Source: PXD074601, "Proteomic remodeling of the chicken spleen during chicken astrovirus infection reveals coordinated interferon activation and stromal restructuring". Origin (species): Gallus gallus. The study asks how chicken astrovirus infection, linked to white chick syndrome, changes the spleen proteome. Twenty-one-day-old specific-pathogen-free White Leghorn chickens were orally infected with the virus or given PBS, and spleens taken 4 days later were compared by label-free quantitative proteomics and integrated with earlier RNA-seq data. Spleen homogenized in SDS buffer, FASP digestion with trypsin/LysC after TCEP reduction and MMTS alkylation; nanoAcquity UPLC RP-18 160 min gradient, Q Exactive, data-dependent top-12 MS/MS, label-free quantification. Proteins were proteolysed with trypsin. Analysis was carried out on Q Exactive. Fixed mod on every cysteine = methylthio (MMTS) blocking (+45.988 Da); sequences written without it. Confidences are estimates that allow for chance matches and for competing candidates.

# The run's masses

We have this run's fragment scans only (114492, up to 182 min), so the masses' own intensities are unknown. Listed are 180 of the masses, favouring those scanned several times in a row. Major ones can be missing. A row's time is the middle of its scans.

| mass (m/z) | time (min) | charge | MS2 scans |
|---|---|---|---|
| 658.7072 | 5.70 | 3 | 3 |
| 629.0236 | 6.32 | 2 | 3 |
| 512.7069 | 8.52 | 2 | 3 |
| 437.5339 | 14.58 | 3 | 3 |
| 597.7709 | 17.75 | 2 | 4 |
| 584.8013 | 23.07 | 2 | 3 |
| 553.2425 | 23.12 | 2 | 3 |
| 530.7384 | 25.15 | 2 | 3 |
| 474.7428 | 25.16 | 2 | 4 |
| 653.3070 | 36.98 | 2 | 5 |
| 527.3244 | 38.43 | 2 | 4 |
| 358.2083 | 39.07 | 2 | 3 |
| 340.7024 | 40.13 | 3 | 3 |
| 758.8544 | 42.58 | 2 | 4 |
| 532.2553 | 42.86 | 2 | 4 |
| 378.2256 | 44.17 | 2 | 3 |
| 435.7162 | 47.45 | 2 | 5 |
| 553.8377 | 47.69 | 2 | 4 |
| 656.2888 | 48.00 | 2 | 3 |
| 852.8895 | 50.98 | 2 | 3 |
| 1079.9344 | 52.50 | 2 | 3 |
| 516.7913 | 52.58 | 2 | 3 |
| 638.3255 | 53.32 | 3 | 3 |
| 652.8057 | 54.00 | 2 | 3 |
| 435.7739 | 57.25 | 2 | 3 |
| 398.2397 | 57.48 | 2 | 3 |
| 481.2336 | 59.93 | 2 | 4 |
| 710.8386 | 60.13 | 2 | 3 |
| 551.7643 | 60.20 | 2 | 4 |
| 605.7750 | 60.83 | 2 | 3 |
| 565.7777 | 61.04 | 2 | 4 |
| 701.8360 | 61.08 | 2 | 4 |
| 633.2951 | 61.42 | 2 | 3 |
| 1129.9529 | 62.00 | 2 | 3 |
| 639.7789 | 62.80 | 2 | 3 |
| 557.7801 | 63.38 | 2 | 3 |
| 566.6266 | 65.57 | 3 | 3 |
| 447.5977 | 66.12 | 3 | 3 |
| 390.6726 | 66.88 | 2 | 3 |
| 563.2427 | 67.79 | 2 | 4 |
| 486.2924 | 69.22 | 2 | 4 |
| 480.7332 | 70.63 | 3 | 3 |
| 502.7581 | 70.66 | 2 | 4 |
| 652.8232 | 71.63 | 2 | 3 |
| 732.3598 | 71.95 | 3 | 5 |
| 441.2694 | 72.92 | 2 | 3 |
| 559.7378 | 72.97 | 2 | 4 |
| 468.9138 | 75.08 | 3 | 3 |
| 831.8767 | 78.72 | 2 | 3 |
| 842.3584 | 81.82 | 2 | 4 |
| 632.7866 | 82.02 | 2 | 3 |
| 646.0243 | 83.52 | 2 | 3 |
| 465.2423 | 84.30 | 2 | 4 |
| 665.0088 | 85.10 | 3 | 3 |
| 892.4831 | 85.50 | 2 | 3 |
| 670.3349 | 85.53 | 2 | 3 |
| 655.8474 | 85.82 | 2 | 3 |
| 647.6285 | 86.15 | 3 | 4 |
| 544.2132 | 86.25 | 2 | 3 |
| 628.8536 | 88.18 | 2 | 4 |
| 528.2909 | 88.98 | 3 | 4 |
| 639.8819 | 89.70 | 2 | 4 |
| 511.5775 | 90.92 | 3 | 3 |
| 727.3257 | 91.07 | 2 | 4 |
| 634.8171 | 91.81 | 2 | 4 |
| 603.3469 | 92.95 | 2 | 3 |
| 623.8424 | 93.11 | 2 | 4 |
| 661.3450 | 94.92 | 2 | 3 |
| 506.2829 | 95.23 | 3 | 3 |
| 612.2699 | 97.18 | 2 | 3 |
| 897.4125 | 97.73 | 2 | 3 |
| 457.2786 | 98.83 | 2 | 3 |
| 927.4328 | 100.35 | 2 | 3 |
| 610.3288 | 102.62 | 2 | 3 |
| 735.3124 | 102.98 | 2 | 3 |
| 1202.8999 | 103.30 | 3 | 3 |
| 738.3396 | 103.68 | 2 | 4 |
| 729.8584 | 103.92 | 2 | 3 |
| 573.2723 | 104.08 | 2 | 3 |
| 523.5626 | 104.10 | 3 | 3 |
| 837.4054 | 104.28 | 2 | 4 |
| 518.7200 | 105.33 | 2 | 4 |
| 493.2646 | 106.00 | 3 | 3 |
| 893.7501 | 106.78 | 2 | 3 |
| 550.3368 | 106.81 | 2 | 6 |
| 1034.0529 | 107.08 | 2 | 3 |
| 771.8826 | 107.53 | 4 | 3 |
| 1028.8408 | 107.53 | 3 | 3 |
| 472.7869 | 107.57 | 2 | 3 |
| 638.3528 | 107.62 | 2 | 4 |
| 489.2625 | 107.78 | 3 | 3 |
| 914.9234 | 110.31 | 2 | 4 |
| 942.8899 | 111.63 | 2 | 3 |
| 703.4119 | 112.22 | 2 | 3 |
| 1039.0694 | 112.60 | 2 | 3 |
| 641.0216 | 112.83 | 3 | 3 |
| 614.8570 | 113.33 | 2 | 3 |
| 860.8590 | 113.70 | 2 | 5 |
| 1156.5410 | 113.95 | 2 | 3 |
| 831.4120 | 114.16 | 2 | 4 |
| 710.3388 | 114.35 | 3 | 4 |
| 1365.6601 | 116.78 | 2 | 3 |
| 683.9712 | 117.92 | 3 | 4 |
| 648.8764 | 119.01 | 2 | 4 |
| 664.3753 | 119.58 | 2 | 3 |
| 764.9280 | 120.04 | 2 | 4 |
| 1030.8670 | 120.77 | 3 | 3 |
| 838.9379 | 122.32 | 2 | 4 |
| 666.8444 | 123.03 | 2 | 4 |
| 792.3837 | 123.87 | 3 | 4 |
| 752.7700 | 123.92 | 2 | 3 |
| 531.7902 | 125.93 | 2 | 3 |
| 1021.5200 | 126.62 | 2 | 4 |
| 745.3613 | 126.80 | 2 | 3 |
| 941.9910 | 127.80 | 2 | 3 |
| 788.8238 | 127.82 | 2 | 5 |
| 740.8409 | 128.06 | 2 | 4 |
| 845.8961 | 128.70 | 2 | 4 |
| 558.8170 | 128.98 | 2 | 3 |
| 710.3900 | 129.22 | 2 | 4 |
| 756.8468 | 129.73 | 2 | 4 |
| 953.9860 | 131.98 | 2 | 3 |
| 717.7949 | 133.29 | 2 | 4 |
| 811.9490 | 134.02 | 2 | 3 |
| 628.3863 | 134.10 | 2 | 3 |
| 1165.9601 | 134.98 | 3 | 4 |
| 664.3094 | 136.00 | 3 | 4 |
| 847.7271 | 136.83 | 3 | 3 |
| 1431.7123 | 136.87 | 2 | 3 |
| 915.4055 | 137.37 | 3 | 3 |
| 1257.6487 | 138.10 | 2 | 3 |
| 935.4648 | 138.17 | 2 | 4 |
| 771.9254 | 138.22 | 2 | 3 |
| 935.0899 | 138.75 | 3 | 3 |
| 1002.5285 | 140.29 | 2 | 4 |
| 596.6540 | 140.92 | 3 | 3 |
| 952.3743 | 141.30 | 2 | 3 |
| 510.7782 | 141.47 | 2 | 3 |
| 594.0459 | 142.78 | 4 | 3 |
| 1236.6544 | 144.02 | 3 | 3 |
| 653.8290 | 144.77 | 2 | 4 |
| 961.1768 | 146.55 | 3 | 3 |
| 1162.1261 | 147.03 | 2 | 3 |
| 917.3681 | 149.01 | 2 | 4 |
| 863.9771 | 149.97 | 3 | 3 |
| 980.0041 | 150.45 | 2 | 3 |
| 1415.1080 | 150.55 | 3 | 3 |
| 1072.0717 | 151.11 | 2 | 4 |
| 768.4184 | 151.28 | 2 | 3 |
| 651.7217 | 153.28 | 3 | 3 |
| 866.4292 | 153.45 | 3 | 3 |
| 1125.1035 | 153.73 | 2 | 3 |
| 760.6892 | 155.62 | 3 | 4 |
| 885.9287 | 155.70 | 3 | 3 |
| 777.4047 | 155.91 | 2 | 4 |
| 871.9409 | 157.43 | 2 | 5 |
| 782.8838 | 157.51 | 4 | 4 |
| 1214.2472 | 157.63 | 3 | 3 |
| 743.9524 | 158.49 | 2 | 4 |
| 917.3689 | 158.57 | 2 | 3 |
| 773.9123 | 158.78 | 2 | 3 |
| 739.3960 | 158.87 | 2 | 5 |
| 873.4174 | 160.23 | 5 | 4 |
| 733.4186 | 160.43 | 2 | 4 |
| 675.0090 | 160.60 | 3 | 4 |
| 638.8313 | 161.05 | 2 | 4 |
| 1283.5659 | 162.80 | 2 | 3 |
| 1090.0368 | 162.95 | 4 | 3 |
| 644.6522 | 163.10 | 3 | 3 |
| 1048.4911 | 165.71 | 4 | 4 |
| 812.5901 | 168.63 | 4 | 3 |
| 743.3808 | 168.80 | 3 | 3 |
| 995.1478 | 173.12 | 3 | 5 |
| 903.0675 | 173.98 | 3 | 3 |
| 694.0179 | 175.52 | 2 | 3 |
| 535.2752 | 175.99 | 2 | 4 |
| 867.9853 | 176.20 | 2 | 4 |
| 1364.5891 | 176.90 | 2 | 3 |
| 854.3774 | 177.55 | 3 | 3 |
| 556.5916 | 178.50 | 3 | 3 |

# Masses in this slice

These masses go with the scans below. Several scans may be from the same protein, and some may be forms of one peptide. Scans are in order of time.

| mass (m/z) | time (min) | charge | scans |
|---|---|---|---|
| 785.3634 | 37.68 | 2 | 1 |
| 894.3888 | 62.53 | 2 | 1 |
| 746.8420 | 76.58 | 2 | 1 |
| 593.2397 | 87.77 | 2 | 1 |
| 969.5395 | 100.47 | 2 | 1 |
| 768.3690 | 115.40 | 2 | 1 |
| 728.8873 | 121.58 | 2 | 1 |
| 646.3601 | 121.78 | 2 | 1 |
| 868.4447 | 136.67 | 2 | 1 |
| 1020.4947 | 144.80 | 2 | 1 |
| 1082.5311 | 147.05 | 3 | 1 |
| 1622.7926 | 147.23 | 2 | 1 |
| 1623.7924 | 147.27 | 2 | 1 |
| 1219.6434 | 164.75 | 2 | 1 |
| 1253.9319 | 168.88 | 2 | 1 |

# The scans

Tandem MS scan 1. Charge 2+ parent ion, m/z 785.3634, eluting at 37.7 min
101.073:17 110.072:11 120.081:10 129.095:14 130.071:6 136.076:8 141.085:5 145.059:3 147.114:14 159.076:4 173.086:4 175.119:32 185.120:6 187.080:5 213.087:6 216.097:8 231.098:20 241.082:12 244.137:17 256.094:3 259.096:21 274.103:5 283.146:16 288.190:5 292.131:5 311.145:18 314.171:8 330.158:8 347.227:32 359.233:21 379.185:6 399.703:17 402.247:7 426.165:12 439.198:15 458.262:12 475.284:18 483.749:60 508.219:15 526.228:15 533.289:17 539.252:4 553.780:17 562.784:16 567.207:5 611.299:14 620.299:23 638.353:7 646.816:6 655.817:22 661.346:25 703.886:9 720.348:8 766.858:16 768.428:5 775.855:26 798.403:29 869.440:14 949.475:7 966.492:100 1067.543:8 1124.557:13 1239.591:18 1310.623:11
Annotated peaks:
* 175.12 = y1 +R
* 402.25 = y3 +NL
* 533.29 = y4 +M
* 661.35 = y5 +Q
* 798.40 = y6 +H
* 869.44 = y7 +A
* 966.49 = y8 +P
* 483.75 = y8^2
* 1067.54 = y9 +T
* 1124.56 = y10 +G
* 562.78 = y10^2
* 1239.59 = y11 +N[Deamidated]
* 620.30 = y11^2
* 1310.62 = y12 +A
* 655.82 = y12^2
* 259.10 = b2 +EE
* 949.48 = y8-17
* 553.78 = y10-18^2
* 611.30 = y11-18^2
* 646.82 = y12-18^2
* 241.08 = b2-18
* 231.10 = a2
* 775.86 = p-18^2
* 159.08 = internal-GT
* 256.09 = internal-N[Deamidated]GT-18
* 274.10 = internal-N[Deamidated]GT
* 110.07 = imm H
Interpretation: EEAN[Deamidated]GTPAHQMNLR via the M+1 peak - fairly high
From: FERM domain containing kindlin 2 (FERMT2, A0A1D5PU09)

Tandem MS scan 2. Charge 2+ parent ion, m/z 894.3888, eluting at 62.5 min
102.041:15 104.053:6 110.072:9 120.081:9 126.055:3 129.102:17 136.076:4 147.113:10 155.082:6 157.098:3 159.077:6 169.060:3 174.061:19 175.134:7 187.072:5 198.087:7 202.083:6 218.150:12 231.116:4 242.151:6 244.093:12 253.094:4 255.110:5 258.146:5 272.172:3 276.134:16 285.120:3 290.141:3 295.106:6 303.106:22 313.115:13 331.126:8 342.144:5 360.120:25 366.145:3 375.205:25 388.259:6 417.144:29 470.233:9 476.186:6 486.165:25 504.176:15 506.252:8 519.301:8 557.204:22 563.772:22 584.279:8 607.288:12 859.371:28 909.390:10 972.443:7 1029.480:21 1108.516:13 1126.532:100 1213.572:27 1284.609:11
Annotated peaks:
* 147.11 = y1 +K
* 218.15 = y2 +A
* 470.23 = y4 +HD
* 584.28 = y5 +N
* 859.37 = y8 +GSM
* 972.44 = y9 +L
* 1029.48 = y10 +G
* 1126.53 = y11 +P
* 563.77 = y11^2
* 1213.57 = y12 +S
* 607.29 = y12^2
* 1284.61 = y13 +A
* 174.06 = b1 +[Acetyl]-M
* 303.11 = b2 +E
* 360.12 = b3 +G
* 417.14 = b4 +G
* 504.18 = b5 +S
* 129.10 = y1-18
* 1108.52 = y11-18
* 486.17 = b5-18
* 557.20 = b6-18
* 155.08 = internal-PG
* 159.08 = internal-SA
* 169.06 = internal-EG-18
* 187.07 = internal-EG
* 202.08 = internal-GGS
* 244.09 = internal-EGG
* 253.09 = internal-HD
* 258.15 = internal-LGS
* 331.13 = internal-EGGS
* 104.05 = imm M
* 110.07 = imm H
Interpretation: [Acetyl]-MEGGSASPGLGSMNHDAK - high
From: FERM domain containing kindlin 2 (FERMT2, A0A1D5PU09)

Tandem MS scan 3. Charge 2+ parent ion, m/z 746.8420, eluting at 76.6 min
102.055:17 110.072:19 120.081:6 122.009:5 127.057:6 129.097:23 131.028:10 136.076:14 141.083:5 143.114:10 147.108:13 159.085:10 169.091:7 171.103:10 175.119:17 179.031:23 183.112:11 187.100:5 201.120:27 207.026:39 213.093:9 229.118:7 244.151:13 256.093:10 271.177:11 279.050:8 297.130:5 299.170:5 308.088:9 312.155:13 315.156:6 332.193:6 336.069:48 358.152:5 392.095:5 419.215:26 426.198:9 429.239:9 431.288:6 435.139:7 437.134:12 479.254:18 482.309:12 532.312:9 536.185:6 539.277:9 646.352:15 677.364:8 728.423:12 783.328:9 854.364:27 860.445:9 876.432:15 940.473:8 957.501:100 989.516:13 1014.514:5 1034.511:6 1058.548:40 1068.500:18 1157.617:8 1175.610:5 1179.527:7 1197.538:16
Annotated peaks:
* 332.19 = y3 +GQK
* 532.31 = y5 +IS
* 646.35 = y6 +N
* 860.45 = y8 +DV
* 957.50 = y9 +P
* 479.25 = y9^2
* 1058.55 = y10 +T
* 1157.62 = y11 +V
* 207.03 = b2 +GC
* 336.07 = b3 +E
* 435.14 = b4 +V
* 536.19 = b5 +T
* 940.47 = y9-17
* 179.03 = a2
* 312.16 = internal-PDV
* 426.20 = internal-PDVN
* 102.06 = imm E
Interpretation: GCEVTPDVNISGQK - high
From: FERM domain containing kindlin 2 (FERMT2, A0A1D5PU09)

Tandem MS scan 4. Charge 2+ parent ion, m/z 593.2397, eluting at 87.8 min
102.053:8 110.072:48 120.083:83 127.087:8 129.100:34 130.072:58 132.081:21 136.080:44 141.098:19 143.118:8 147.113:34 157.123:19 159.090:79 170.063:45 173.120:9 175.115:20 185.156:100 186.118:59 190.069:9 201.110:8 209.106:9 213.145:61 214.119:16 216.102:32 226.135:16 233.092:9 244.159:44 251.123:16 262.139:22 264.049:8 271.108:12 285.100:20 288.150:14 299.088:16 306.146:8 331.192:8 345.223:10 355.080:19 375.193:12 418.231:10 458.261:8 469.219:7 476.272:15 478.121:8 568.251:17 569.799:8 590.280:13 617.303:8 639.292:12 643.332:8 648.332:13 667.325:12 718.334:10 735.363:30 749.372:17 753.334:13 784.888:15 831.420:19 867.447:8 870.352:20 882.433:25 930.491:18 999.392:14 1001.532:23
Annotated peaks:
* 147.11 = y1 +K
* 262.14 = y2 +D
* 476.27 = y4 +TI
* 870.35 = y7 +NCM
* 999.39 = y8 +E
* 458.26 = y4-18
* 590.28 = y5-17
* 159.09 = imm W
Interpretation: WENCMTIDK - fairly high
From: Alpha-L-fucosidase (FUCA2, E1BS94)

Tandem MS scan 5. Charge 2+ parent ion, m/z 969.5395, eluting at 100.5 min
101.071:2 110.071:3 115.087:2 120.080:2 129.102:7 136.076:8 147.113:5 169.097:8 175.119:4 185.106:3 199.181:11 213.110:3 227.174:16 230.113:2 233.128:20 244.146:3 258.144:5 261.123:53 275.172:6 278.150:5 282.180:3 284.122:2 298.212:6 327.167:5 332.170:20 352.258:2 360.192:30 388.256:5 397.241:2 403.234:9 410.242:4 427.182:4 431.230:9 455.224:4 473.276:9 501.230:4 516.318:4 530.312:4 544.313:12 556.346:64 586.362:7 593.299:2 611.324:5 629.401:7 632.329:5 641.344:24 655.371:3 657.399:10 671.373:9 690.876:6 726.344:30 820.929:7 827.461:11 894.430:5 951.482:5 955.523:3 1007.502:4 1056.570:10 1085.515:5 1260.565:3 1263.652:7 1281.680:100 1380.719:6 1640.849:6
Annotated peaks:
* 147.11 = y1 +K
* 275.17 = y2 +Q
* 388.26 = y3 +L
* 556.35 = y5 +PA
* 671.37 = y6 +D
* 827.46 = y8 +GV
* 955.52 = y9 +Q
* 1056.57 = y10 +T
* 1281.68 = y12 +PQ
* 641.34 = y12^2
* 690.88 = y13^2 +V
* 820.93 = y15^2 +PY
* 227.17 = b2 +LL
* 298.21 = b3 +A
* 657.40 = b6 +PYV
* 129.10 = y1-18
* 258.14 = y2-17
* 199.18 = a2
* 629.40 = a6
* 169.10 = internal-AP
* 230.11 = internal-QT
* 233.13 = internal-PY-28
* 261.12 = internal-PY
* 282.18 = internal-LAP
* 284.12 = internal-DPA
* 327.17 = internal-PQT
* 360.19 = internal-PYV
* 410.24 = internal-PALQ
* 431.23 = internal-APYV
* 455.22 = internal-PQTQ
* 101.07 = imm Q
* 136.08 = imm Y
Interpretation: LLAPYVPQTQGVDPALQK - high
From: Disco interacting B (DIP2B, A0A3Q2U035)

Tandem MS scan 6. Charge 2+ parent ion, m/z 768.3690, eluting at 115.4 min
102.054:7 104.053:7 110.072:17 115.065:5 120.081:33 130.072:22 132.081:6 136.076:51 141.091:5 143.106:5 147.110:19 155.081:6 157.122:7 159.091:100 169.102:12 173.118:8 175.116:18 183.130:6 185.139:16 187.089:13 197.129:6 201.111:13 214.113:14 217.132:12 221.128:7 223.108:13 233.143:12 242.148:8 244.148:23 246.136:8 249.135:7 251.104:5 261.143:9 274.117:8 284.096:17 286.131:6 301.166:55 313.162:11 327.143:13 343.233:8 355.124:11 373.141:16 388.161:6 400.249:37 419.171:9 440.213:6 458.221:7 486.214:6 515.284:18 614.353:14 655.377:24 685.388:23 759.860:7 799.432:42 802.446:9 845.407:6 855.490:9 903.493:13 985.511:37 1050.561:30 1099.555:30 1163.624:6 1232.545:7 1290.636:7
Annotated peaks:
* 147.11 = y1 +K
* 515.28 = y5
* 614.35 = y6 +V
* 685.39 = y7 +A
* 799.43 = y8 +N
* 985.51 = y9 +W
* 1099.56 = y10 +N
* 251.10 = b2 +YS
* 419.17 = b3-18
* 223.11 = a2
* 759.86 = p-17^2
* 155.08 = internal-GP
* 274.12 = internal-SW
* 388.16 = internal-SWN
* 486.21 = internal-NWNA
* 136.08 = imm Y
* 159.09 = imm W
Interpretation: YSWNWNAVDVGPK - high
From: Alpha-L-fucosidase (FUCA2, E1BS94)

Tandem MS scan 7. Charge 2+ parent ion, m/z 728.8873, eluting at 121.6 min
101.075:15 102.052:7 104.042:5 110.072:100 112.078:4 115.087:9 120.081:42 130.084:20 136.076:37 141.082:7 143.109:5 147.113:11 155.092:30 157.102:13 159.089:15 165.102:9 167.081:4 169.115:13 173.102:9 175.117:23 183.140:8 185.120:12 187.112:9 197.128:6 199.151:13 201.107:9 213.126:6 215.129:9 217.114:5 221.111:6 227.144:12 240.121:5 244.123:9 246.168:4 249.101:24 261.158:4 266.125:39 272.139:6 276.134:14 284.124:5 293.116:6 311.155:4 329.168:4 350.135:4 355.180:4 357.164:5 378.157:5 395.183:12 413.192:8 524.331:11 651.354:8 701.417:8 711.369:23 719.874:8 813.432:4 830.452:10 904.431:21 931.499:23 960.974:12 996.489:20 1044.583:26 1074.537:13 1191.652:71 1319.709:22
Annotated peaks:
* 175.12 = y1 +R
* 830.45 = y6
* 931.50 = y7 +T
* 1044.58 = y8 +L
* 1191.65 = y9 +F
* 1319.71 = y10 +Q
* 266.13 = b2 +HQ
* 413.19 = b3 +F
* 813.43 = y6-17
* 651.35 = y10-18^2
* 249.10 = b2-17
* 395.18 = b3-18
* 261.16 = internal-FL
* 276.13 = internal-QF
* 110.07 = imm H
* 120.08 = imm F
* 159.09 = imm W
Interpretation: HQFLTEVLQWR - high
From: Disco interacting B (DIP2B, A0A3Q2U035)

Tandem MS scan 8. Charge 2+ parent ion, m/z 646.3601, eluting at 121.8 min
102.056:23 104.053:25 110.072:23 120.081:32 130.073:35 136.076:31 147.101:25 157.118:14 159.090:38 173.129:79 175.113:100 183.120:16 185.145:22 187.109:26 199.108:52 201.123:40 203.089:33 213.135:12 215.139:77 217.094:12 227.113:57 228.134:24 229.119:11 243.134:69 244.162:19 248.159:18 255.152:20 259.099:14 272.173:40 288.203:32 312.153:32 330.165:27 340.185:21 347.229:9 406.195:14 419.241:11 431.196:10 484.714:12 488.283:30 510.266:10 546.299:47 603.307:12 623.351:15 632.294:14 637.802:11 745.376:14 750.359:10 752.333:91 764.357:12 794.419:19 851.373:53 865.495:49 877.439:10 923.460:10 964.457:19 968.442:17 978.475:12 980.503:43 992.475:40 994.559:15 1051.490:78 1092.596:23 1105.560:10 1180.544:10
Annotated peaks:
* 248.16 = y2 +TK
* 347.23 = y3 +V
* 865.50 = y7
* 994.56 = y8 +E
* 546.30 = y9^2 +P
* 201.12 = b2 +SL
* 173.13 = a2
* 102.06 = imm E
* 136.08 = imm Y
Interpretation: SLPELYEIVTK - high
From: Alpha-L-fucosidase (FUCA2, E1BS94)

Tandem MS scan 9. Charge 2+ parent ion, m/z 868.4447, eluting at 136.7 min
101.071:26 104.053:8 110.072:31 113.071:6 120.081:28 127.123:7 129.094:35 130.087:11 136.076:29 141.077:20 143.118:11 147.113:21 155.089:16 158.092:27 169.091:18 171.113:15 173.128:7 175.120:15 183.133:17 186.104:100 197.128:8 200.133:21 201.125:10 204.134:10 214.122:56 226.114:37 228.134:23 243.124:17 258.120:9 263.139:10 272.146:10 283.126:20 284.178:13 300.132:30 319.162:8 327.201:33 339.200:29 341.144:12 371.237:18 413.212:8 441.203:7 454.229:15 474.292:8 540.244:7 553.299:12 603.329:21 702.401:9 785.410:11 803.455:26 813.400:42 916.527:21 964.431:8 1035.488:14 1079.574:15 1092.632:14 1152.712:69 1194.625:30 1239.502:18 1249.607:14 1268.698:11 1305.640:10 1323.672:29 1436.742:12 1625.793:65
Annotated peaks:
* 147.11 = y1 +K
* 474.29 = y4 +DLV
* 603.33 = y5 +E
* 702.40 = y6 +V
* 803.46 = y7 +T
* 916.53 = y8 +L
* 1194.63 = y10 +DY
* 1323.67 = y11 +E
* 1436.74 = y12 +L
* 300.13 = b3 +NAN
* 413.21 = b4 +L
* 130.09 = y1-17
* 1305.64 = y11-18
* 158.09 = a2
* 136.08 = imm Y
Interpretation: NANLEDYLTVEDLVK - high
From: Alpha-L-fucosidase (FUCA2, E1BS94)

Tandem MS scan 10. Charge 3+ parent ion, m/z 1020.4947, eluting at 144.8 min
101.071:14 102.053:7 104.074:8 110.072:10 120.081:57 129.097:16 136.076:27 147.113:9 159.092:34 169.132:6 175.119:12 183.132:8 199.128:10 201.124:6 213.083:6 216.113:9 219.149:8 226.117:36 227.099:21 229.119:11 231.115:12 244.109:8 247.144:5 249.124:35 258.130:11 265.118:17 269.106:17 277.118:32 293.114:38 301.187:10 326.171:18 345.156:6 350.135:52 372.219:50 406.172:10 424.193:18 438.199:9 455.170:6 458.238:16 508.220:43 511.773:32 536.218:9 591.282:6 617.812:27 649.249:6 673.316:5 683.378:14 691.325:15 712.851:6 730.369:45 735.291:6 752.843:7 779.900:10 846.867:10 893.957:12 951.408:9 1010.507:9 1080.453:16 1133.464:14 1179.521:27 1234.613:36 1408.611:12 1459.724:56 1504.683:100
Annotated peaks:
* 175.12 = y1 +R
* 458.24 = y4 +PEG
* 683.38 = y6 +PK
* 511.77 = y9^2 +PNQ
* 1234.61 = y11 +PD
* 617.81 = y11^2
* 1459.72 = y13 +PQ
* 730.37 = y13^2
* 779.90 = y14^2 +V
* 893.96 = y16^2 +VE
* 277.12 = b2 +EF
* 424.19 = b3 +F
* 406.17 = b3-18
* 735.29 = b6-18
* 102.05 = a1
* 249.12 = a2
* 326.17 = internal-EVP
* 438.20 = internal-PQPD
* 101.07 = imm Q
* 120.08 = imm F
Interpretation: EFFVDDFEEIVEVPQPDPNQPKPEGR via the M+2 peak - fairly high
From: Disco interacting B (DIP2B, A0A3Q2U035)

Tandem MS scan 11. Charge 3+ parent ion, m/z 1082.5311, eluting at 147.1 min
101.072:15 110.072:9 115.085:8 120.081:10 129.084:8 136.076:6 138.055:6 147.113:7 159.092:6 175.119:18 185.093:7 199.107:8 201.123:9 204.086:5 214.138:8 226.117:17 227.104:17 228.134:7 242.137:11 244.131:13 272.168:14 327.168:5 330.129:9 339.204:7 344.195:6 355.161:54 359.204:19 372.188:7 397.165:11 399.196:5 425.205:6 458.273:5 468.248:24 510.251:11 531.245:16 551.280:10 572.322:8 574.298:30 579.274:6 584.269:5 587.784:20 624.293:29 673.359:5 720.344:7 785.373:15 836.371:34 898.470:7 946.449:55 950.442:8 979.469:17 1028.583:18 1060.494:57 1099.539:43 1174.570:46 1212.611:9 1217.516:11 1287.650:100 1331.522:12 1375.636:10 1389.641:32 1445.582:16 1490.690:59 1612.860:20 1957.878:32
Annotated peaks:
* 175.12 = y1 +R
* 272.17 = y2 +P
* 359.20 = y3 +S
* 458.27 = y4 +V
* 720.34 = y6 +CL
* 425.21 = y7^2 +E
* 946.45 = y8 +P
* 1060.49 = y9 +N
* 1389.64 = y12 +TDI
* 1490.69 = y13 +T
* 979.47 = y17^2
* 397.17 = b3 +MQH
* 510.25 = b4 +L
* 624.29 = b5 +N
* 836.37 = b7 +PD
* 531.25 = b9^2 +PQ
* 1174.57 = b10 +L
* 587.78 = b10^2
* 1287.65 = b11 +I
* 579.27 = b10-17^2
* 185.09 = internal-SP
* 199.11 = internal-PE-28
* 226.12 = internal-PQ
* 227.10 = internal-PE
* 228.13 = internal-LN
* 339.20 = internal-PQL
* 355.16 = internal-PEQ
* 468.25 = internal-IPEQ
* 551.28 = internal-PDPQL
* 101.07 = imm Q
* 110.07 = imm H
Interpretation: MQHLNPDPQLIPEQITTDINPECLVSPR via the M+1 peak - high
From: FERM domain containing kindlin 2 (FERMT2, A0A1D5PU09)

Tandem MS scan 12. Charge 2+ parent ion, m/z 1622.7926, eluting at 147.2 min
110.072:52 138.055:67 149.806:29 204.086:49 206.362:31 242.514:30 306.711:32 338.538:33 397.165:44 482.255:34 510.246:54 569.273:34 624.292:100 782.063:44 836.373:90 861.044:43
Annotated peaks:
* 397.17 = b3 +MQH
* 510.25 = b4 +L
* 624.29 = b5 +N
* 836.37 = b7 +PD
* 482.26 = a4
* 110.07 = imm H
Interpretation: MQHLNPDPQLIPEQITTDINPECLVSPR - low
From: FERM domain containing kindlin 2 (FERMT2, A0A1D5PU09), if the peptide is right

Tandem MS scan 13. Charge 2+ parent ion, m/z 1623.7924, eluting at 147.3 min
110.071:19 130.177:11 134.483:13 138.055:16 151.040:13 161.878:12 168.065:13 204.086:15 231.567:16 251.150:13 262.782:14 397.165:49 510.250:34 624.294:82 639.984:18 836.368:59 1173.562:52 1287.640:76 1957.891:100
Annotated peaks:
* 1173.56 = y10
* 397.17 = b3 +MQH
* 510.25 = b4 +L
* 624.29 = b5 +N
* 836.37 = b7 +PD
* 1287.64 = b11
* 251.15 = internal-HL
* 110.07 = imm H
Interpretation: MQHLNPDPQLIPEQITTDINPECLVSPR via the M+2 peak - low
From: FERM domain containing kindlin 2 (FERMT2, A0A1D5PU09), if the peptide is right

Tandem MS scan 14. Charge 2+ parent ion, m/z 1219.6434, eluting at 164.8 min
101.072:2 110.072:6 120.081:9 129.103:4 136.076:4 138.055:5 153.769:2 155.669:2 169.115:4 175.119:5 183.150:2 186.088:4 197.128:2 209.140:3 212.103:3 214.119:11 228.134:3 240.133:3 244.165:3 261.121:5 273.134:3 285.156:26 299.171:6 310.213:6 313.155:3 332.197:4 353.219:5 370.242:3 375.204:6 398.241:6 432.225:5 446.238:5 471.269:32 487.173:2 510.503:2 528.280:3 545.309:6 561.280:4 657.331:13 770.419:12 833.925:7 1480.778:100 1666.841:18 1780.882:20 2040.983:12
Annotated peaks:
* 175.12 = y1 +R
* 471.27 = y4 +PQA
* 657.33 = y6 +GE
* 770.42 = y7 +L
* 1480.78 = y14
* 1666.84 = y15 +W
* 833.93 = y15^2
* 1780.88 = y16 +N
* 214.12 = b2 +VN
* 285.16 = b3 +A
* 398.24 = b4 +I
* 545.31 = b5 +F
* 528.28 = b5-17
* 186.09 = internal-NA
* 212.10 = internal-PN
* 228.13 = internal-LN
* 299.17 = internal-NAI
* 332.20 = internal-AIF
* 375.20 = internal-FLN
* 446.24 = internal-NAIF
* 561.28 = internal-FLNW
* 101.07 = imm Q
* 120.08 = imm F
Interpretation: VNAIFLNWPNSGILELGEPQAR - high
From: Alpha-L-fucosidase (FUCA2, E1BS94)

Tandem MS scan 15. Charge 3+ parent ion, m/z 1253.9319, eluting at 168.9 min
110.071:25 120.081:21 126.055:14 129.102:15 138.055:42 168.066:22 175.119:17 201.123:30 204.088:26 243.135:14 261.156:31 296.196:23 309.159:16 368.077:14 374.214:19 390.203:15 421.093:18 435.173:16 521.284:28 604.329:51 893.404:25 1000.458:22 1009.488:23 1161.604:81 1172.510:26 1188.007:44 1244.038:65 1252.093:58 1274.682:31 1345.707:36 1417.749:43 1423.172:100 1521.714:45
Annotated peaks:
* 261.16 = y3 +GGK
* 390.20 = y4 +E
* 604.33 = y6 +TL
* 1161.60 = y11
* 1274.68 = y12 +L
* 1345.71 = y13 +A
* 201.12 = b2 +LS
* 893.40 = b16^2
* 1000.46 = b18^2 +VD
* 1521.71 = b28^2
* 129.10 = y1-18
* 243.14 = y5-18^2
* 296.20 = b3-18
* 110.07 = imm H
Interpretation: LSIMSSENHLNNSDKDVDEVDAALSDLEITLEGGK via the M+1 peak - medium; or LSIMSSEN[Deamidated]HLNNSDKDVDEVDAALSDLEITLEGGK - very low; or LSIMSSENHLN[Deamidated]NSDKDVDEVDAALSDLEITLEGGK - very low; or LSIMSSENHLNN[Deamidated]SDKDVDEVDAALSDLEITLEGGK - very low
From: FERM domain containing kindlin 2 (FERMT2, A0A1D5PU09)

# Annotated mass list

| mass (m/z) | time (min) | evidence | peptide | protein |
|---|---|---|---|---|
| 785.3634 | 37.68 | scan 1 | EEAN[Deamidated]GTPAHQMNLR via the M+1 peak | FERMT2 |
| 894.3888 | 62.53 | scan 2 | [Acetyl]-MEGGSASPGLGSMNHDAK | FERMT2 |
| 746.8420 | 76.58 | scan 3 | GCEVTPDVNISGQK | FERMT2 |
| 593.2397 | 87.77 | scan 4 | WENCMTIDK | FUCA2 |
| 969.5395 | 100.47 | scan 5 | LLAPYVPQTQGVDPALQK | DIP2B |
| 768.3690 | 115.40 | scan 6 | YSWNWNAVDVGPK | FUCA2 |
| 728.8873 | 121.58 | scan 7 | HQFLTEVLQWR | DIP2B |
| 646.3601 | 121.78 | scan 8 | SLPELYEIVTK | FUCA2 |
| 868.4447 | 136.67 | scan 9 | NANLEDYLTVEDLVK | FUCA2 |
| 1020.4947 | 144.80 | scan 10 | EFFVDDFEEIVEVPQPDPNQPKPEGR via the M+2 peak | DIP2B |
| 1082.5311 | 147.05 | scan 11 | MQHLNPDPQLIPEQITTDINPECLVSPR via the M+1 peak | FERMT2 |
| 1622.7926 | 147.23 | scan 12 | MQHLNPDPQLIPEQITTDINPECLVSPR (uncertain) | FERMT2, if the peptide is right |
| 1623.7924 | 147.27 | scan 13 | MQHLNPDPQLIPEQITTDINPECLVSPR via the M+2 peak (uncertain) | FERMT2, if the peptide is right |
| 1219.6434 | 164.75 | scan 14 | VNAIFLNWPNSGILELGEPQAR | FUCA2 |
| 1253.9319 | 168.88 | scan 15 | LSIMSSENHLNNSDKDVDEVDAALSDLEITLEGGK via the M+1 peak (uncertain) | FERMT2 |

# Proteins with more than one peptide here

- Scans 1, 2, 3, 11 and 15: 5 peptides of FERM domain containing kindlin 2 (FERMT2, A0A1D5PU09). These scans cover residues 1-18, 360-394, 444-471 and 531-558 of its 720 residues. Scans 12 and 13 may belong here too.
- Scans 4, 6, 8, 9 and 14: 5 peptides of Alpha-L-fucosidase (FUCA2, E1BS94). These scans cover residues 135-147, 198-208, 280-288, 296-310 and 384-405 of its 456 residues.
- Scans 5, 7 and 10: 3 peptides of Disco interacting B (DIP2B, A0A3Q2U035). These scans cover residues 44-61, 290-315 and 984-994 of its 1572 residues.